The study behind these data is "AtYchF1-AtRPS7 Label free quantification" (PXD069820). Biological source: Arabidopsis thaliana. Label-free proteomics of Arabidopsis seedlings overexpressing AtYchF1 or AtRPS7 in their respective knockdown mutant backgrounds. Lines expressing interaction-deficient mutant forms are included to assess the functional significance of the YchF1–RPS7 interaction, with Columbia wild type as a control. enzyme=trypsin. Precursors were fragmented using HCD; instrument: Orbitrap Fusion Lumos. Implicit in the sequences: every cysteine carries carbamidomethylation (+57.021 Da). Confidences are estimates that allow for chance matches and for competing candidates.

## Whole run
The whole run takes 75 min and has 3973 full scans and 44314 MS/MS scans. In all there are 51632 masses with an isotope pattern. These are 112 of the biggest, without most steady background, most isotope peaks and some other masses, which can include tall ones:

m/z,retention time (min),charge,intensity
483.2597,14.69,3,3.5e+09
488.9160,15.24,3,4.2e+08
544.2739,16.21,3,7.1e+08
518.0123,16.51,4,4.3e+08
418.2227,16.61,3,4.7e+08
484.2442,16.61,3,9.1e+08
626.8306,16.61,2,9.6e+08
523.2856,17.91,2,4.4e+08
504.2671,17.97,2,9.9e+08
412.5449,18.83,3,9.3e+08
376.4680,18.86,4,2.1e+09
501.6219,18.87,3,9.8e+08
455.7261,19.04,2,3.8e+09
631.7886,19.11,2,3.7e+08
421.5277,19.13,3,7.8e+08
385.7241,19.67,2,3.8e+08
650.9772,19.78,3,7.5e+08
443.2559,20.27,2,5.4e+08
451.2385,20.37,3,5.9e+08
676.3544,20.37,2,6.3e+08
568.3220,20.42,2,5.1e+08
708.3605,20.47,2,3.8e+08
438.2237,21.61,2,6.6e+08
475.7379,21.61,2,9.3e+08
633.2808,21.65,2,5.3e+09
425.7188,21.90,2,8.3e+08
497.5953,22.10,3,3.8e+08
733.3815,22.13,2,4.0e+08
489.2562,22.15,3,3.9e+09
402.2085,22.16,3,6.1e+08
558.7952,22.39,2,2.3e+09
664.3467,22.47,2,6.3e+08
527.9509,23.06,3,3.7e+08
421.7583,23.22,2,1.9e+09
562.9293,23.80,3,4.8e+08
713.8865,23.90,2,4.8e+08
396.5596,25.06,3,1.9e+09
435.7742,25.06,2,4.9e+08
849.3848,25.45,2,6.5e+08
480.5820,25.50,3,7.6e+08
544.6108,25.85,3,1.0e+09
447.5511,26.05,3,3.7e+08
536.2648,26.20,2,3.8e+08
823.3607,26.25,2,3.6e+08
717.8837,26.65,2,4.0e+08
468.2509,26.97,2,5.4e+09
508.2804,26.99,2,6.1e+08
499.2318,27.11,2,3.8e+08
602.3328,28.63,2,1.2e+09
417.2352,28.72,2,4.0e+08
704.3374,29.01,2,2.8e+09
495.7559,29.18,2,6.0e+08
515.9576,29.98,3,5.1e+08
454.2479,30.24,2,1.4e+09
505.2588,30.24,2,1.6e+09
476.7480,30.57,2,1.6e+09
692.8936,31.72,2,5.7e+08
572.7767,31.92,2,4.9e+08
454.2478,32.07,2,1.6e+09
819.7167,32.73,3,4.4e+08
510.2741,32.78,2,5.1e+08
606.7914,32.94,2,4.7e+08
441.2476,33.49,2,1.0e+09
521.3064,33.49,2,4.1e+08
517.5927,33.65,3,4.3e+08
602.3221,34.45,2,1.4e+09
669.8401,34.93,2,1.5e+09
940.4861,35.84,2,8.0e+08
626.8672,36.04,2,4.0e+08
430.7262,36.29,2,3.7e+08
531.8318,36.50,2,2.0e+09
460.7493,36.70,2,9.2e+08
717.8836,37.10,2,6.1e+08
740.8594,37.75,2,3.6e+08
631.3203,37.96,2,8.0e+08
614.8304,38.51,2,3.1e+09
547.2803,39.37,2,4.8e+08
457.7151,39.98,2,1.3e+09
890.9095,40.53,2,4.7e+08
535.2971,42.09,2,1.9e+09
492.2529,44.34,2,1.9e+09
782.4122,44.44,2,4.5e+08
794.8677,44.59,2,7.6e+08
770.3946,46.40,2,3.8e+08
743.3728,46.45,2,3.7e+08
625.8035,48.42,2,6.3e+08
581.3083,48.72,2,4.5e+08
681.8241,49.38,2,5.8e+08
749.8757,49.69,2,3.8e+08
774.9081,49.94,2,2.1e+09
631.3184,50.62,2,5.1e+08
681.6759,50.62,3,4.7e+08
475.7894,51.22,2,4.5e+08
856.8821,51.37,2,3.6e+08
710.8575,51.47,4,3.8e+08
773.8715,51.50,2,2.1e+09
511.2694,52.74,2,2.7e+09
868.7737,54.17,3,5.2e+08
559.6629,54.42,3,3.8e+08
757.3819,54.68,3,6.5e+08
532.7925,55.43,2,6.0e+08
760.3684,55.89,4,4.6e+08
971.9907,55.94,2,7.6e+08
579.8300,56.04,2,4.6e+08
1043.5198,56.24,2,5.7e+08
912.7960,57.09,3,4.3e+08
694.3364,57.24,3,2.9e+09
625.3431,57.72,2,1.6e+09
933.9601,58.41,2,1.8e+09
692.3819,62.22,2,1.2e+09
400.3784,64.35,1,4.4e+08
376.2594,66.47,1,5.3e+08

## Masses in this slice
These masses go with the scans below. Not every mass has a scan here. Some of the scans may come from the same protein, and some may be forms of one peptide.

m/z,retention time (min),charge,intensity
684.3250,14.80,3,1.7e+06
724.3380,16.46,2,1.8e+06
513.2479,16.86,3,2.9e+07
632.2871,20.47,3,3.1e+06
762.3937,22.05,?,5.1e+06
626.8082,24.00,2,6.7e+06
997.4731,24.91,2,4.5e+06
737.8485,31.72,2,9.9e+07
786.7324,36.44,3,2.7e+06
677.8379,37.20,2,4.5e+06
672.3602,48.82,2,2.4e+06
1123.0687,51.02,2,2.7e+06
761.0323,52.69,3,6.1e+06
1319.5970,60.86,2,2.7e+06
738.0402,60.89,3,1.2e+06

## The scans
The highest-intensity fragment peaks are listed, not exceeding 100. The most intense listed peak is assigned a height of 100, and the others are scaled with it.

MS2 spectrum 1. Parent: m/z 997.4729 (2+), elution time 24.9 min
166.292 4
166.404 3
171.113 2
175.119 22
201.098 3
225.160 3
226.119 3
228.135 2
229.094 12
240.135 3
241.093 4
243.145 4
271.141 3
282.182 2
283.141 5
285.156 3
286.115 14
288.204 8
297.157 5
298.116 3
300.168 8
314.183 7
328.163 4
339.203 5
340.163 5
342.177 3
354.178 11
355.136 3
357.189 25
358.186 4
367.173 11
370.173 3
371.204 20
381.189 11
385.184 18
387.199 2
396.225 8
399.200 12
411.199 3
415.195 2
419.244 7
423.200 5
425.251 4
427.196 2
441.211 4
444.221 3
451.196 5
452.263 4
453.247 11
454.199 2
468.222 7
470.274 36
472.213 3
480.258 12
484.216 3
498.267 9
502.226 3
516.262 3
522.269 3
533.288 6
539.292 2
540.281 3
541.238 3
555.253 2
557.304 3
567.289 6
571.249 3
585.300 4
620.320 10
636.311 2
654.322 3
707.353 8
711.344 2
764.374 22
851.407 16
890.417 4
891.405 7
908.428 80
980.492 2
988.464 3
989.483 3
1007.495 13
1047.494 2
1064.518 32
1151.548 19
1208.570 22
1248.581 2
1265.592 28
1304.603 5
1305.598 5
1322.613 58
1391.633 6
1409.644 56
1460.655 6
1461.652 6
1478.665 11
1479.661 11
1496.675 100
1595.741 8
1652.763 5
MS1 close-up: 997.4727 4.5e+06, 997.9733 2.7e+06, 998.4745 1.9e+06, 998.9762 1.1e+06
Candidate sequences: {"LGGGGGVSSGGGSGVGSGSSNMLR": "99%"}
Protein: Protein transport protein Sec61 subunit beta (AXX17_At5g59900, A0A178UKY9)
Identified fragments: b2+ at 171.11, y1+ at 175.12, b3+ at 228.14, int. GGGG at 229.09, int. GGGV at 271.14, b4+ at 285.16, y2+ at 288.20, a5+ at 314.18, b5+ at 342.18, a6+ at 371.20, b6-H2O+ at 381.19, b6+ at 399.20, y3+ at 419.24, a7+ at 470.27, b7-H2O+ at 480.26, b7+ at 498.27, y4-NH3+ at 516.26, y4+ at 533.29, a8+ at 557.30, b8-H2O+ at 567.29, b8+ at 585.30, y5+ at 620.32, b9-H2O+ at 654.32, y6+ at 707.35, b10-H2O+ at 711.34, y7+ at 764.37, y8+ at 851.41, y9-H2O+ at 890.42, y9-NH3+ at 891.41, y9+ at 908.43, prec-H2O++ at 988.46, y10-H2O+ at 989.48, y10+ at 1007.50, y11-NH3+ at 1047.49, y11+ at 1064.52, y12+ at 1151.55, y13+ at 1208.57, y14+ at 1265.59, y15-H2O+ at 1304.60, y15-NH3+ at 1305.60, y15+ at 1322.61, y16-H2O+ at 1391.63, y16+ at 1409.64, b20+ at 1461.65, y17-H2O+ at 1478.67, y17-NH3+ at 1479.66, y17+ at 1496.68, y18+ at 1595.74, y19+ at 1652.76

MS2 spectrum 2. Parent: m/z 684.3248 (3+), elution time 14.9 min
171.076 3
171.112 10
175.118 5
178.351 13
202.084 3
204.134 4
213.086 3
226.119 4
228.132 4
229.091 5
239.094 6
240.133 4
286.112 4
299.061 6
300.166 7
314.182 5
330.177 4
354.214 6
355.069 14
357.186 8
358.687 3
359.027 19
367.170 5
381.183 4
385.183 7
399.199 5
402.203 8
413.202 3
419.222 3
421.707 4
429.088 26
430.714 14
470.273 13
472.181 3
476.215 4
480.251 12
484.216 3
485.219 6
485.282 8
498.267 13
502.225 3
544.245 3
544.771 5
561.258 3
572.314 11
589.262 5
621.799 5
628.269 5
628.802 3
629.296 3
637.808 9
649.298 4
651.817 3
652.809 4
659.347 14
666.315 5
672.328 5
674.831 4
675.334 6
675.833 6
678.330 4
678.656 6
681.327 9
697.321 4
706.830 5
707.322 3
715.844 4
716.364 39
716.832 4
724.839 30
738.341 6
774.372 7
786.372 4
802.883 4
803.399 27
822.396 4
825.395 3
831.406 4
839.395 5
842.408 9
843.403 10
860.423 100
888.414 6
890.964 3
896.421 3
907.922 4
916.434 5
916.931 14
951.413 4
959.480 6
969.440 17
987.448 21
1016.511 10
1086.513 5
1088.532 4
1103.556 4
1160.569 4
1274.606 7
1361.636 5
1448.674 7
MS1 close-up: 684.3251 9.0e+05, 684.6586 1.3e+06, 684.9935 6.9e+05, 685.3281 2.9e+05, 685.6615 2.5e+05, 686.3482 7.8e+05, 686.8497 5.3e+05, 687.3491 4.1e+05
Candidate sequences: none found

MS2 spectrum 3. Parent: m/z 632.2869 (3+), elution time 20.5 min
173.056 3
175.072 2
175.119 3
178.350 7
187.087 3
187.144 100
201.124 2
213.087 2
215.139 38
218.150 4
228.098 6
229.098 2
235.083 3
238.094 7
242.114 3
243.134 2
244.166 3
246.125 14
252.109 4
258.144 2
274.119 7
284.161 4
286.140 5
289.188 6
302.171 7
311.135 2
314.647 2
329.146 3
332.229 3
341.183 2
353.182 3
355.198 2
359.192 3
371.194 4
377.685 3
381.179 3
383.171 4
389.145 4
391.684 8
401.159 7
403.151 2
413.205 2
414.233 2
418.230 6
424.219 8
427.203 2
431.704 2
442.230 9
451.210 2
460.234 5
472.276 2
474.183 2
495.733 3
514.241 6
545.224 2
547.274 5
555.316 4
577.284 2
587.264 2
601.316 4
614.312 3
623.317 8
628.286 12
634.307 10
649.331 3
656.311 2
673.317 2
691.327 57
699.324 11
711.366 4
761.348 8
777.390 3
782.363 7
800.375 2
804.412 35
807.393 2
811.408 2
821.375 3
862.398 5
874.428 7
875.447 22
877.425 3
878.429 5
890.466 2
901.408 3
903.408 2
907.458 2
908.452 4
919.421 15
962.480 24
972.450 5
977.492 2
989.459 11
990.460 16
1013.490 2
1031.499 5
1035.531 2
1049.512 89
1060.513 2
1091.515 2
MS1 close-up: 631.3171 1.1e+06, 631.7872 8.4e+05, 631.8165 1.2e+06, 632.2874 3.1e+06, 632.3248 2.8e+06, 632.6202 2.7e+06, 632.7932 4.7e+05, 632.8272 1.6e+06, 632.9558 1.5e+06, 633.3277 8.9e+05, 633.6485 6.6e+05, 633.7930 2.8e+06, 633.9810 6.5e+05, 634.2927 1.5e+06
Candidate sequences: none found
A peptide near this m/z would explain some peaks: TLSSALGSEEAAK/2 at m/z 632.33, with b2+ at 215.14, y2+ at 218.15, y3+ at 289.19, b3+ at 302.17, y4+ at 418.23, y5+ at 547.27, y6+ at 634.31, y7+ at 691.33, y8+ at 804.41, y9+ at 875.45, y10+ at 962.48, y11+ at 1049.51

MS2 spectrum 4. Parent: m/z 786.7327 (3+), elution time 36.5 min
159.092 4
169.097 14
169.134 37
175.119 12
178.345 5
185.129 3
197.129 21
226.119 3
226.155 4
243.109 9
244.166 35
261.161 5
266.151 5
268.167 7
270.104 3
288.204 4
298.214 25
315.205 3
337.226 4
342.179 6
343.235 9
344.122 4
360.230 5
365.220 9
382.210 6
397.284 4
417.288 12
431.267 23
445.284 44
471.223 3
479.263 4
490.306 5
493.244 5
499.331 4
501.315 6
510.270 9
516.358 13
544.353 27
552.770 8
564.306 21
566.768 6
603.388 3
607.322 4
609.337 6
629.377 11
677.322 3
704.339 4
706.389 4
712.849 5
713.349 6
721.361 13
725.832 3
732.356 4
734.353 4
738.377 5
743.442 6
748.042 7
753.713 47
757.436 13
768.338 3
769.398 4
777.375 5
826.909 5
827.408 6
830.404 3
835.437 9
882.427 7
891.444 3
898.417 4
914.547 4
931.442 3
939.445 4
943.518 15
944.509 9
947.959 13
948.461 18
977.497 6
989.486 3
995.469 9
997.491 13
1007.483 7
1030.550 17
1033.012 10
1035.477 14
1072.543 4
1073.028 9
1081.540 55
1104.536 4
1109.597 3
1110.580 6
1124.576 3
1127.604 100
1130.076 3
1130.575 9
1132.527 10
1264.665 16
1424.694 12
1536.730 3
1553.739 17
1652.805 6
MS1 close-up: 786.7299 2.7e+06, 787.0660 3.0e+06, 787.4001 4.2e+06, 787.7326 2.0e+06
Candidate sequences: {"VPPAVNQVECHPSWQQNVLR": "99%"}
Protein: Aldo-keto reductase family 4 member C10 (AKR4C10, Q84TF0)
Identified fragments: imm W at 159.09, int. PA at 169.10, a2+ at 169.13, y1+ at 175.12, b2+ at 197.13, int. NQ at 243.11, int. PPA at 266.15, int. PAV at 268.17, y2+ at 288.20, a4+ at 337.23, int. VNQ at 342.18, b4+ at 365.22, int. PAVN at 382.21, int. NQVE at 471.22, int. PPAVN at 479.26, y4+ at 501.32, int. PAVNQ at 510.27, y9++ at 564.31, int. PPAVNQ at 607.32, int. PAVNQV at 609.34, y5+ at 629.38, y11-NH3++ at 704.34, b7+ at 706.39, y11++ at 712.85, y11++ 13C at 713.35, y18+++ at 721.36, y19+++ at 753.71, y6+ at 757.44, y12++ at 777.38, y13++ at 826.91, y13++ 13C at 827.41, y14-NH3++ at 882.43, y15-NH3++ at 939.45, y7+ at 943.52, y15++ at 947.96, y15++ 13C at 948.46, y16++ at 997.49, y8+ at 1030.55, y17++ at 1033.01, y18-H2O++ at 1072.54, y18-NH3++ at 1073.03, y18++ at 1081.54, y9-H2O+ at 1109.60, y9-NH3+ at 1110.58, y9+ at 1127.60, y19++ at 1130.08, y10+ at 1264.67, y11+ at 1424.69, y12+ at 1553.74, y13+ at 1652.81

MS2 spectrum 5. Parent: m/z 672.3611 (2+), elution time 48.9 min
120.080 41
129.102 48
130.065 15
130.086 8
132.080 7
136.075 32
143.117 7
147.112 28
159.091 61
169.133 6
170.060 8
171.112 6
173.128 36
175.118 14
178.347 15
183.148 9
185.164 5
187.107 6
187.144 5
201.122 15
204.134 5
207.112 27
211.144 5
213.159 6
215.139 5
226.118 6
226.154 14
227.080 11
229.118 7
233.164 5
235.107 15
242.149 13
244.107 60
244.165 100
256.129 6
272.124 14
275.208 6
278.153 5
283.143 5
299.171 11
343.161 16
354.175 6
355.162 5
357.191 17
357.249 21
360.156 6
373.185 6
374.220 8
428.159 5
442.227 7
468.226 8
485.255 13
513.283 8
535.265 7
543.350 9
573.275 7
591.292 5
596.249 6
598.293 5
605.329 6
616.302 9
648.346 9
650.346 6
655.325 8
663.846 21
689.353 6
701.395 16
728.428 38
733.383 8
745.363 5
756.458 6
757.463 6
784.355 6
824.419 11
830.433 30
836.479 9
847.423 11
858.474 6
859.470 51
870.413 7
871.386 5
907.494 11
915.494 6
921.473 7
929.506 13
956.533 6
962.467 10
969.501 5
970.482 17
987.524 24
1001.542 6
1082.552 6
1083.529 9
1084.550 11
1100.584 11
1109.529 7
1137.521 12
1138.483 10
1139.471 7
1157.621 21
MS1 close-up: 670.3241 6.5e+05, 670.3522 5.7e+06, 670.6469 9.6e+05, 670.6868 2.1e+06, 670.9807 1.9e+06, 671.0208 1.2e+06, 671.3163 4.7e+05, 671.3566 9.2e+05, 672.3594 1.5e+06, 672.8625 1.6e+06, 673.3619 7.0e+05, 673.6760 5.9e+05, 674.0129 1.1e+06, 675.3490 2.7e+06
Candidate sequences: {"WGLQMGQSVLPK": "99%"}
Protein: Aldo-keto reductase family 4 member C10 (AKR4C10, Q84TF0)
Identified fragments: y1-H2O+ at 129.10, y1-NH3+ at 130.09, y1+ at 147.11, imm W at 159.09, y2-H2O+ at 226.15, b2+ at 244.11, y2+ at 244.17, int. GLQ at 299.17, b3+ at 357.19, y3+ at 357.25, b4-NH3+ at 468.23, b4+ at 485.26, y5+ at 543.35, prec-NH3++ at 663.85, y7+ at 728.43, y8+ at 859.47, b8-NH3+ at 871.39, y9+ at 987.52, b10-H2O+ at 1082.55, b10-NH3+ at 1083.53, y11+ at 1157.62

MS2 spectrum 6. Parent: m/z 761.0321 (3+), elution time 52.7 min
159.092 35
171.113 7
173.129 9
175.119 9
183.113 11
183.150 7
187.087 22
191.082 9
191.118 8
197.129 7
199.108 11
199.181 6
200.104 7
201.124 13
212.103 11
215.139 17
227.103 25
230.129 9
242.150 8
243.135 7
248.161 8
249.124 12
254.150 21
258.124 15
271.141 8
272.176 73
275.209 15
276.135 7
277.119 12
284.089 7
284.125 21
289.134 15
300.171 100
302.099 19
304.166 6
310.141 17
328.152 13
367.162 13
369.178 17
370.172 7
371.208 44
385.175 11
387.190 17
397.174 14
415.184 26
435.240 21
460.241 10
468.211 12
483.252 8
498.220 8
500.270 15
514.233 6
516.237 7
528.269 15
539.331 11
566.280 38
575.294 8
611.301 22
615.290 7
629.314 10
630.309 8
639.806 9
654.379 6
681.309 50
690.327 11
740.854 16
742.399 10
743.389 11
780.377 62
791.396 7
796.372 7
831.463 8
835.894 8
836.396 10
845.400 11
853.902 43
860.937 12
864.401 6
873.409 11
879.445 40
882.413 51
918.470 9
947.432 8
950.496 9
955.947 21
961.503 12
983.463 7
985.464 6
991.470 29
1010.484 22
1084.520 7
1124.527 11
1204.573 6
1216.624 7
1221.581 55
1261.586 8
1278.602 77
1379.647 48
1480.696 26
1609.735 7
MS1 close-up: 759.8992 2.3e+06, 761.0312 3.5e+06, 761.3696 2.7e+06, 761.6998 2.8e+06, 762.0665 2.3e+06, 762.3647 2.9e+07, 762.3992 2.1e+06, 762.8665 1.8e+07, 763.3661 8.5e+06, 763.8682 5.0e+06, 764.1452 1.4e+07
Candidate sequences: unassigned

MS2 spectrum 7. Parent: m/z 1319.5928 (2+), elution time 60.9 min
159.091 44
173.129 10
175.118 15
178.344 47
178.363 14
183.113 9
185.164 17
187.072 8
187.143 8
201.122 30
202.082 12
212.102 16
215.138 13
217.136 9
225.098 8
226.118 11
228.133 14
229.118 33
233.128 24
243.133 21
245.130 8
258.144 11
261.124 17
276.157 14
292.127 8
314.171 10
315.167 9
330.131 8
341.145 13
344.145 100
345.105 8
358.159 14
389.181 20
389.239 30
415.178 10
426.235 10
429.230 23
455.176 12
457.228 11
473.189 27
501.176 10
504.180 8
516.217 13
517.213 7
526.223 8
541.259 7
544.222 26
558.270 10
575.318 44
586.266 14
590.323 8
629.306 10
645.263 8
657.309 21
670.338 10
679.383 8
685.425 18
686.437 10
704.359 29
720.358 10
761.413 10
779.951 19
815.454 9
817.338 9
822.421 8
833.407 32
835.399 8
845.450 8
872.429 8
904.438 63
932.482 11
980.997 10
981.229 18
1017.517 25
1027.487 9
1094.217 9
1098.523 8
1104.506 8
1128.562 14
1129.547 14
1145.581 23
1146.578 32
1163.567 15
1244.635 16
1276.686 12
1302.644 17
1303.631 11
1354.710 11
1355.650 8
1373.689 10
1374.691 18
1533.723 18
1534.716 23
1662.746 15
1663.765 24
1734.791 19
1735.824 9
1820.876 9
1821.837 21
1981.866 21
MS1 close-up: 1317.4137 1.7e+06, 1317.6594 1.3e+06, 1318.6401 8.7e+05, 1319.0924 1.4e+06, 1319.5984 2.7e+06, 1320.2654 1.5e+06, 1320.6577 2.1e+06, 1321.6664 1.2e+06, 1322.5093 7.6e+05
Candidate sequences: {"LDDIEACSAECEVQIAEEWLEK as its M+1 isotope": "99%"}
Protein: hypothetical protein (AXX17_At3g07450, A0A384LA38)
Identified fragments: imm W at 159.09, a2+ at 201.12, b2+ at 229.12, y2-H2O+ at 258.14, y2+ at 276.16, int. IEA at 314.17, int. AEE at 330.13, b3+ at 344.15, int. DIE at 358.16, y3+ at 389.24, a4+ at 429.23, b4+ at 457.23, int. DDIE at 473.19, y4+ at 575.32, b5+ at 586.27, b6+ at 657.31, y5+ at 704.36, b7+ at 817.34, y6+ at 833.41, y7+ at 904.44, y8+ at 1017.52, y9-NH3+ at 1128.56, y9+ at 1145.58, y9+ 13C at 1146.58, y11+ at 1373.69, y11+ 13C at 1374.69, y12+ at 1533.72, y12+ 13C at 1534.72

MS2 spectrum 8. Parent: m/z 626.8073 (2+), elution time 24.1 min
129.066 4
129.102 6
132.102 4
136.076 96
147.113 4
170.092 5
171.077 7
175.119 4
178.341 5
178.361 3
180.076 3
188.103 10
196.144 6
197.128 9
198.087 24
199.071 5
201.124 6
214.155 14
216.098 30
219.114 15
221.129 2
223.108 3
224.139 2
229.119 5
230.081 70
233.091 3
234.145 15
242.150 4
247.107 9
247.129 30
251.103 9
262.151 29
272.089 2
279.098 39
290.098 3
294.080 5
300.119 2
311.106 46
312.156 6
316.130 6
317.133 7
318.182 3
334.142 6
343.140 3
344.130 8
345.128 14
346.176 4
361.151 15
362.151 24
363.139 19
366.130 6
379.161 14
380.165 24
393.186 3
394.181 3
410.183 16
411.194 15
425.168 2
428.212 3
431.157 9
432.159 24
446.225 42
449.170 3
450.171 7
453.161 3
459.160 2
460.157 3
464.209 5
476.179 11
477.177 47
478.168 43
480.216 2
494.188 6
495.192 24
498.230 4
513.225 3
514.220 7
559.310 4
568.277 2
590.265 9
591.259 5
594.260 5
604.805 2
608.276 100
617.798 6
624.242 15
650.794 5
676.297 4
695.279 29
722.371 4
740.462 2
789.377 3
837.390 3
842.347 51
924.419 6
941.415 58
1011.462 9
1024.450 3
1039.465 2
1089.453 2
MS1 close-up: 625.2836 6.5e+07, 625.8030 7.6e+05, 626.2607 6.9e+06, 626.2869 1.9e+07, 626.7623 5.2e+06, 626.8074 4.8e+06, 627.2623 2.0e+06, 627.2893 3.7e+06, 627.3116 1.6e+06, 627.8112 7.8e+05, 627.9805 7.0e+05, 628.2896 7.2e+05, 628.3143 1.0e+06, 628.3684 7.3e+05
Candidate sequences: {"QISSDYIPDSK": "98%"}
Protein: Nitrogen regulatory protein P-II homolog (GLB1, Q9ZST4)
Identified fragments: y1-H2O+ at 129.10, imm Y at 136.08, y1+ at 147.11, a2+ at 214.16, b2-H2O+ at 224.14, y2+ at 234.15, b2+ at 242.15, b3-NH3+ at 312.16, y4-H2O+ at 428.21, y4+ at 446.23, b5-H2O+ at 513.23, y5+ at 559.31, prec-H2O++ at 617.80, b6-H2O+ at 676.30, y6+ at 722.37, b7-H2O+ at 789.38, y9+ at 1011.46

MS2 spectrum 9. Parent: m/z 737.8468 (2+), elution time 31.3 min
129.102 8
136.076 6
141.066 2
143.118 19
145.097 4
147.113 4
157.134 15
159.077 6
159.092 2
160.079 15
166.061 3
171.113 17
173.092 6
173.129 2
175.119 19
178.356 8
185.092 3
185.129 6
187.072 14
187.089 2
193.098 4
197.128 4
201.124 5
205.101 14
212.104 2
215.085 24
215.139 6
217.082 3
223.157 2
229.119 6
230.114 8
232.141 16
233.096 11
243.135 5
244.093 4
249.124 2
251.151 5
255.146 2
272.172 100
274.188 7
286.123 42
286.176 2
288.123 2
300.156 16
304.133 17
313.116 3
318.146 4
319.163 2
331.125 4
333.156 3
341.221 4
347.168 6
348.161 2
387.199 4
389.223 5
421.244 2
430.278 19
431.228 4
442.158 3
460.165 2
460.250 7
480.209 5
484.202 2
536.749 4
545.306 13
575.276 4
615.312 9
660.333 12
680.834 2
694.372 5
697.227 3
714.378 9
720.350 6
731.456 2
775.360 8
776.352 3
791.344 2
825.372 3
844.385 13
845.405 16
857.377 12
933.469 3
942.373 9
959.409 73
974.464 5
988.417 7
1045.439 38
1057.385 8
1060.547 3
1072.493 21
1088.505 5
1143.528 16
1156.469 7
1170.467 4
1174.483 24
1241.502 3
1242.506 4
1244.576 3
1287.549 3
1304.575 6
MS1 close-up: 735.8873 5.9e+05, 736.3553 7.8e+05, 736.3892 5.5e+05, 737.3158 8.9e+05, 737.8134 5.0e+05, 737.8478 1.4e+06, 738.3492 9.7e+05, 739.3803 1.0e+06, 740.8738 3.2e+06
Candidate sequences: {"AVESNEMVDIDPR": "99%"}
Protein: 26S proteasome non-ATPase regulatory subunit 1 homolog A (RPN2A, O48844)
Identified fragments: a2+ at 143.12, b2+ at 171.11, y1+ at 175.12, y2-NH3+ at 255.15, y2+ at 272.17, b3+ at 300.16, int. ESN-H2O at 313.12, int. ESN at 331.13, y3+ at 387.20, int. ESNE at 460.17, b5-NH3+ at 484.20, y5+ at 615.31, y6+ at 714.38, y8+ at 974.46, y11-NH3+ at 1287.55, y11+ at 1304.58

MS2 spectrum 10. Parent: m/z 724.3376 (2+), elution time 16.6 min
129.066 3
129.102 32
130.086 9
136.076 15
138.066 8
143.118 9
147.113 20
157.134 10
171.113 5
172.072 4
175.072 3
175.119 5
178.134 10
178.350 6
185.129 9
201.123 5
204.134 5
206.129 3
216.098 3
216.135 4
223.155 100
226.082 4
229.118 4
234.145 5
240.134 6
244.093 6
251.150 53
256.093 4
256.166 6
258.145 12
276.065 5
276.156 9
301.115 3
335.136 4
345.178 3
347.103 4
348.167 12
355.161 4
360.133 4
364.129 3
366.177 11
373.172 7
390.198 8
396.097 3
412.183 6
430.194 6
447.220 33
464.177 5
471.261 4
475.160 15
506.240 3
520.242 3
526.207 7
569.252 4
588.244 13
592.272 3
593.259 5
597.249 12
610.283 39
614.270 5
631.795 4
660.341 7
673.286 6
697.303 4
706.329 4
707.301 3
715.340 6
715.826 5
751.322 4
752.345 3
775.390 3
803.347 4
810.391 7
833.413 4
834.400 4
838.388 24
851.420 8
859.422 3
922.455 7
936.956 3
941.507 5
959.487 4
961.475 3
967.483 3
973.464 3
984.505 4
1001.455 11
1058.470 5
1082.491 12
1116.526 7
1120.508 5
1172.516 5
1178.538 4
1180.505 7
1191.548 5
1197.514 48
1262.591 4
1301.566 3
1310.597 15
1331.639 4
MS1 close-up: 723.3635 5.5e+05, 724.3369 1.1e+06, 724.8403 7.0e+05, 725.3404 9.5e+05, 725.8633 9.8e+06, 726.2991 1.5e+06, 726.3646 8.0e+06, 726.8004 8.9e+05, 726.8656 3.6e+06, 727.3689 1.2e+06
Candidate sequences: {"HIDCAQIYGNEK": "99%"}
Protein: Aldo-keto reductase family 4 member C10 (AKR4C10, Q84TF0) (or a close relative)
Identified fragments: y1-H2O+ at 129.10, y1-NH3+ at 130.09, imm Y at 136.08, y1+ at 147.11, int. GN at 172.07, int. ID-CO at 201.12, int. NE-CO at 216.10, a2+ at 223.16, int. NE-H2O at 226.08, int. ID at 229.12, int. NE at 244.09, b2+ at 251.15, y2-H2O+ at 258.15, int. DC at 276.07, y2+ at 276.16, int. GNE at 301.12, int. YGN at 335.14, int. DCA at 347.10, b3-H2O+ at 348.17, int. CAQ at 360.13, b3+ at 366.18, y3-NH3+ at 373.17, y3+ at 390.20, y4-NH3+ at 430.19, y4+ at 447.22, int. YGNE at 464.18, int. DCAQ at 475.16, b4+ at 526.21, a5+ at 569.25, y5-H2O+ at 592.27, y5-NH3+ at 593.26, b5+ at 597.25, y5+ at 610.28, b6-H2O+ at 707.30, prec-H2O++ at 715.34, prec-NH3++ at 715.83, a7+ at 810.39, y7-H2O+ at 833.41, y7-NH3+ at 834.40, b7+ at 838.39, y7+ at 851.42, y8+ at 922.46, b8+ at 1001.46, b9+ at 1058.47, y9+ at 1082.49, b10+ at 1172.52, y10-NH3+ at 1180.51, y10+ at 1197.51, b11+ at 1301.57, y11+ at 1310.60

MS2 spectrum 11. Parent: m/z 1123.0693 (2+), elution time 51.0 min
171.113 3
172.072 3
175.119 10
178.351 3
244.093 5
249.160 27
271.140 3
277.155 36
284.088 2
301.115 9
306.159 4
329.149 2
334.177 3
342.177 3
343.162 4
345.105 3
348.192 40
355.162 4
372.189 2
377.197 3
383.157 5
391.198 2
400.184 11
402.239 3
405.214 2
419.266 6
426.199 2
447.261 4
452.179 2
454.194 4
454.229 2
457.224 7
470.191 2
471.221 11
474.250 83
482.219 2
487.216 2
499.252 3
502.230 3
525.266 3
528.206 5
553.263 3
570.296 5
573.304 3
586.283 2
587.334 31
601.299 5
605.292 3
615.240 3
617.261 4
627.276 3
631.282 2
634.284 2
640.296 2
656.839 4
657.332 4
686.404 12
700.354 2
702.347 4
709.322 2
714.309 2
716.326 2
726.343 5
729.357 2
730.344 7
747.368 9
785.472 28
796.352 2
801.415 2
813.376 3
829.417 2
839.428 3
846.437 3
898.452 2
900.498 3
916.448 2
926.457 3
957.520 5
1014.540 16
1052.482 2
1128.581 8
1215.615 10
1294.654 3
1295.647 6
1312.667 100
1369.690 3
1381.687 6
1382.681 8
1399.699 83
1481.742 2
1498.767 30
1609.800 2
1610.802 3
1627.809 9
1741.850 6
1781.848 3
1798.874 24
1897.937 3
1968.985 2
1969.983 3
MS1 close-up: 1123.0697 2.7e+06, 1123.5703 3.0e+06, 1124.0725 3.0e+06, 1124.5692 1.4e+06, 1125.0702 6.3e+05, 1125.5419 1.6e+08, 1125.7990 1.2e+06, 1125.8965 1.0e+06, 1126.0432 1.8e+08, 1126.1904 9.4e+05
Candidate sequences: {"YIAVGNEVSPSNGGDVVLPAMR": "99%"}
Protein: Probable glucan endo-1,3-beta-glucosidase At4g16260 (At4g16260, Q8VZJ2)
Identified fragments: int. AV at 171.11, int. GN at 172.07, y1+ at 175.12, int. NE at 244.09, a2+ at 249.16, int. VGN at 271.14, b2+ at 277.16, int. GNE at 301.12, y2+ at 306.16, int. AVGN at 342.18, int. NEV at 343.16, b3+ at 348.19, y3+ at 377.20, int. VGNE at 400.18, a4+ at 419.27, b4+ at 447.26, y4-NH3+ at 457.22, y4+ at 474.25, int. PSNGGD at 528.21, y5+ at 587.33, b6-NH3+ at 601.30, y13++ at 656.84, y6+ at 686.40, y14++ at 700.35, b7-H2O+ at 729.36, b7-NH3+ at 730.34, b7+ at 747.37, y7+ at 785.47, b8-NH3+ at 829.42, b8+ at 846.44, y8+ at 900.50, b9-NH3+ at 916.45, y9+ at 957.52, y10+ at 1014.54, y11+ at 1128.58, y12+ at 1215.62, y13-H2O+ at 1294.65, y13-NH3+ at 1295.65, y13+ at 1312.67, y14-H2O+ at 1381.69, y14-NH3+ at 1382.68, y14+ at 1399.70, y15-NH3+ at 1481.74, y15+ at 1498.77, y16-H2O+ at 1609.80, y16-H2O+ 13C at 1610.80, y16+ at 1627.81, y17+ at 1741.85, y18-NH3+ at 1781.85, y18+ at 1798.87, y19+ at 1897.94, y20+ at 1968.99, y20+ 13C at 1969.98

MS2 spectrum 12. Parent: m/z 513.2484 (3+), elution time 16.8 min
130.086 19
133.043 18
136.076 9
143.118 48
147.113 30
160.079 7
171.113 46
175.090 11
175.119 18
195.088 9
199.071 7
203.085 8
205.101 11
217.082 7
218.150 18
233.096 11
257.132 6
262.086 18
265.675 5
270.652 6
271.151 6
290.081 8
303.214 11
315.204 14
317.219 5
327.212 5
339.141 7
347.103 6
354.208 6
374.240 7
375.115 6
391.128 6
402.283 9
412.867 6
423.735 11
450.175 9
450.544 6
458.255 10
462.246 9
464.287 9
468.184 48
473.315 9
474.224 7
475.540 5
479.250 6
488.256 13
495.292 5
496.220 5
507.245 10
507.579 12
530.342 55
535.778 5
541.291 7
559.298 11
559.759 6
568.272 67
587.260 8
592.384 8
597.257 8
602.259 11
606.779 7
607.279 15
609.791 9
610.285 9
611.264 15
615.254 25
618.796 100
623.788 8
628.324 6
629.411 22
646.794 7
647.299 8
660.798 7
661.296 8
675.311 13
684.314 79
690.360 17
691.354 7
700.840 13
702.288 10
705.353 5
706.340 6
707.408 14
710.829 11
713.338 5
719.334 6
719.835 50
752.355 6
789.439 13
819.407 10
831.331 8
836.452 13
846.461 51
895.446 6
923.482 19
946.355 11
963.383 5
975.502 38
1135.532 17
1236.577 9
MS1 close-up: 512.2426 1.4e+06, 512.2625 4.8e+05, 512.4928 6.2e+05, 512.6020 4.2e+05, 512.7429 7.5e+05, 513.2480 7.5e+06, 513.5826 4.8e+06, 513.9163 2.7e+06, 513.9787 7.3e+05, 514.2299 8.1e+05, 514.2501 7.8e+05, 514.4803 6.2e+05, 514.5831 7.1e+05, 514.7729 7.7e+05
Candidate sequences: {"HGGSEFSEDKFVAK": "99%"}
Protein: Nitrogen regulatory protein P-II homolog (GLB1, Q9ZST4)
Identified fragments: y1-NH3+ at 130.09, y1+ at 147.11, b2+ at 195.09, y2+ at 218.15, y3+ at 317.22, b4+ at 339.14, y6++ at 354.21, b5-H2O+ at 450.18, y8++ at 462.25, y4+ at 464.29, b5+ at 468.18, prec-H2O+++ at 507.25, prec-H2O+++ 13C at 507.58, y9++ at 535.78, a6+ at 587.26, y5+ at 592.38, b11-H2O++ at 602.26, b11++ at 611.26, b6+ at 615.25, b12++ at 660.80, b12++ 13C at 661.30, y13++ at 700.84, b7+ at 702.29, y6+ at 707.41, b8+ at 831.33, y7+ at 836.45, y8+ at 923.48, b9+ at 946.36
Probably mixed in: VAMTCEGCVGAVKR/3 at m/z 513.25, with b2+ at 171.11, y1+ at 175.12, y2+ at 303.21, y3+ at 402.28, y5+ at 530.34, y6+ at 629.41, y7+ at 789.44, y8+ at 846.46, y9+ at 975.50, y10+ at 1135.53, y11+ at 1236.58

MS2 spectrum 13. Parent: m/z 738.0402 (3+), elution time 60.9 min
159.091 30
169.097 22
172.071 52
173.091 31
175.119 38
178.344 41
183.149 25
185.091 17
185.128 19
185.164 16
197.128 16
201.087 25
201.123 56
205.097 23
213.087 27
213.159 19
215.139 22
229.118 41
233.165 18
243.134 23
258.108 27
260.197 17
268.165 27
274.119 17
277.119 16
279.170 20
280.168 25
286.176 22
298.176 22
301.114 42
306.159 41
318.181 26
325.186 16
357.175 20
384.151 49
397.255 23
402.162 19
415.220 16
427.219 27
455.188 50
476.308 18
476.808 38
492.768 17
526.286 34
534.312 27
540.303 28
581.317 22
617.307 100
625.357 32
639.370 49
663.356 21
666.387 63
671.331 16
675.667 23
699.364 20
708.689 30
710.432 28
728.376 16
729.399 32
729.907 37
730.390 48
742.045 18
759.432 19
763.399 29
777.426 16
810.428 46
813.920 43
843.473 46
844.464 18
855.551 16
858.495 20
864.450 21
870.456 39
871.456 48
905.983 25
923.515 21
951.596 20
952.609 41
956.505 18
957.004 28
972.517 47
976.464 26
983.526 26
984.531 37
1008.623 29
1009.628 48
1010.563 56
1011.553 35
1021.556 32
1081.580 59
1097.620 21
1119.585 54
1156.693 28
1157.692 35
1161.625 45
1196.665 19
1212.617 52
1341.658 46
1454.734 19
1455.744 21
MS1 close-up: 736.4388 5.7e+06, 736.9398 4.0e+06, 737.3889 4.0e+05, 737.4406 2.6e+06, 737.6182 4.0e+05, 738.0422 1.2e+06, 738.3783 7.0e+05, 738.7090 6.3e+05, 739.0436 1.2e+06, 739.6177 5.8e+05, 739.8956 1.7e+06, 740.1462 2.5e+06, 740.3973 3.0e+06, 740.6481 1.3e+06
Candidate sequences: {"[Carbamyl]-GAETALTALEMASLFEHHLK": "85%"}
Protein: 6,7-dimethyl-8-ribityllumazine synthase, chloroplastic (At2g44050, O80575)
Identified fragments: b2+ at 172.07, y2+ at 260.20, int. TAL-H2O at 268.17, int. TAL at 286.18, b3+ at 301.11, b4-H2O+ at 384.15, y3+ at 397.26, b4+ at 402.16, int. ETAL at 415.22, b5-H2O+ at 455.19, y4+ at 534.31, y5+ at 663.36, y11++ at 671.33, y13++ at 763.40, y6+ at 810.43, y14++ at 813.92, y15++ at 870.46, b9+ at 871.46, y16++ at 905.98, y7+ at 923.52, y17++ at 956.51, y17++ 13C at 957.00, y9+ at 1081.58, y10+ at 1212.62, y11+ at 1341.66, y12+ at 1454.73, y12+ 13C at 1455.74

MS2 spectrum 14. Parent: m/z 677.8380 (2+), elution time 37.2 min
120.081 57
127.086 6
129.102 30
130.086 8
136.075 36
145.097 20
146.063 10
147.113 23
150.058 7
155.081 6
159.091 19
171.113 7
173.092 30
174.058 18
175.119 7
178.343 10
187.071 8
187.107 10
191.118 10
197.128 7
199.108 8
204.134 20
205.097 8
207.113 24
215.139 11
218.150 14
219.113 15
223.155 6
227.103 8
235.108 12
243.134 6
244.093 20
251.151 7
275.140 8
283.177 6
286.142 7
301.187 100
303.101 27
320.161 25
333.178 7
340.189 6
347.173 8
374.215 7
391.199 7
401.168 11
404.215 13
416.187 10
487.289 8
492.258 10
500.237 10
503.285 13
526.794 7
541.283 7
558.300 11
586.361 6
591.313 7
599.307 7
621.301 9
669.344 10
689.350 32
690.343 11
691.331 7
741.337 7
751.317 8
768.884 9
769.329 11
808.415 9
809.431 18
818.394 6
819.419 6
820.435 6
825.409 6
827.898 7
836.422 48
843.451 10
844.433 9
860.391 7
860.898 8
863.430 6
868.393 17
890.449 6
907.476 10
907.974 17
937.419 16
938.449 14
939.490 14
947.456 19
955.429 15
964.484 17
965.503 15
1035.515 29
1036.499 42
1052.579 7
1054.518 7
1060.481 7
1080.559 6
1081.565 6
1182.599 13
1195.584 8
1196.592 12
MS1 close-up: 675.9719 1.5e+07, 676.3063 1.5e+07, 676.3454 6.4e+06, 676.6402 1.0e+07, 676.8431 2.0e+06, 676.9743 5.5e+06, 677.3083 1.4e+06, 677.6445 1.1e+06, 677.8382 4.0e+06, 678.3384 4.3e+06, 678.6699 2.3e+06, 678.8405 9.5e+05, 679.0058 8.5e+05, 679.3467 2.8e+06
Candidate sequences: {"[Acetyl]-MEIESHVSVPGK": "98%"}
Protein: hypothetical protein (AT9943_LOCUS3301, A0A7G2E2B0)
Identified fragments: y1-H2O+ at 129.10, y1-NH3+ at 130.09, a1+ at 146.06, y1+ at 147.11, b1+ at 174.06, y2-NH3+ at 187.11, y2+ at 204.13, y3-H2O+ at 283.18, y3+ at 301.19, b2+ at 303.10, b3+ at 416.19, y5+ at 487.29, y10++ at 526.79, y6+ at 586.36, y11++ at 591.31, b6-H2O+ at 751.32, b6+ at 769.33, b7+ at 868.39, b8-H2O+ at 937.42, y9+ at 939.49, b8+ at 955.43, y10+ at 1052.58
Probably mixed in: TAFAQFGEVADAK/2 at m/z 677.84, with b2+ at 173.09, y2+ at 218.15, b3+ at 320.16, y3+ at 333.18, b4+ at 391.20, y4+ at 404.22, y5+ at 503.29, y7+ at 689.35, y8+ at 836.42, y10+ at 1035.52

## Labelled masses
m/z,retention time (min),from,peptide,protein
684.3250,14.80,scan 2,no label,-
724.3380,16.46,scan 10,HIDCAQIYGNEK,AKR4C10 (or a close relative)
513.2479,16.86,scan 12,HGGSEFSEDKFVAK,GLB1
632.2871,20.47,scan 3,no label,-
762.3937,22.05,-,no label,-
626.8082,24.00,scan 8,QISSDYIPDSK,GLB1
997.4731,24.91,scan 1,LGGGGGVSSGGGSGVGSGSSNMLR,Protein transport protein Sec61 subunit beta (A0A178UKY9)
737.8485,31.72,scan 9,AVESNEMVDIDPR,RPN2A
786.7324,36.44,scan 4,VPPAVNQVECHPSWQQNVLR,AKR4C10
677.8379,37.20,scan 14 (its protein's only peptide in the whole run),[Acetyl]-MEIESHVSVPGK,hypothetical protein (A0A7G2E2B0) (rests on one peptide)
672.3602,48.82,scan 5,WGLQMGQSVLPK,AKR4C10
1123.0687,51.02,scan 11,YIAVGNEVSPSNGGDVVLPAMR,At4g16260
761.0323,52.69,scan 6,no label,-
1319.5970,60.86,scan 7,LDDIEACSAECEVQIAEEWLEK as its M+1 isotope,hypothetical protein (A0A384LA38)
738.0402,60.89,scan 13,[Carbamyl]-GAETALTALEMASLFEHHLK,At2g44050

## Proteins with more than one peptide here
- Scans 4, 5 and 10: 3 peptides of Aldo-keto reductase family 4 member C10 (AKR4C10, Q84TF0). These scans cover residues 45-56, 174-193 and 245-256 of its 314 residues. 1 of the peptides could also come from a close relative.
- Scans 8 and 12: 2 peptides of Nitrogen regulatory protein P-II homolog (GLB1, Q9ZST4). These scans cover residues 63-73 and 119-132 of its 196 residues.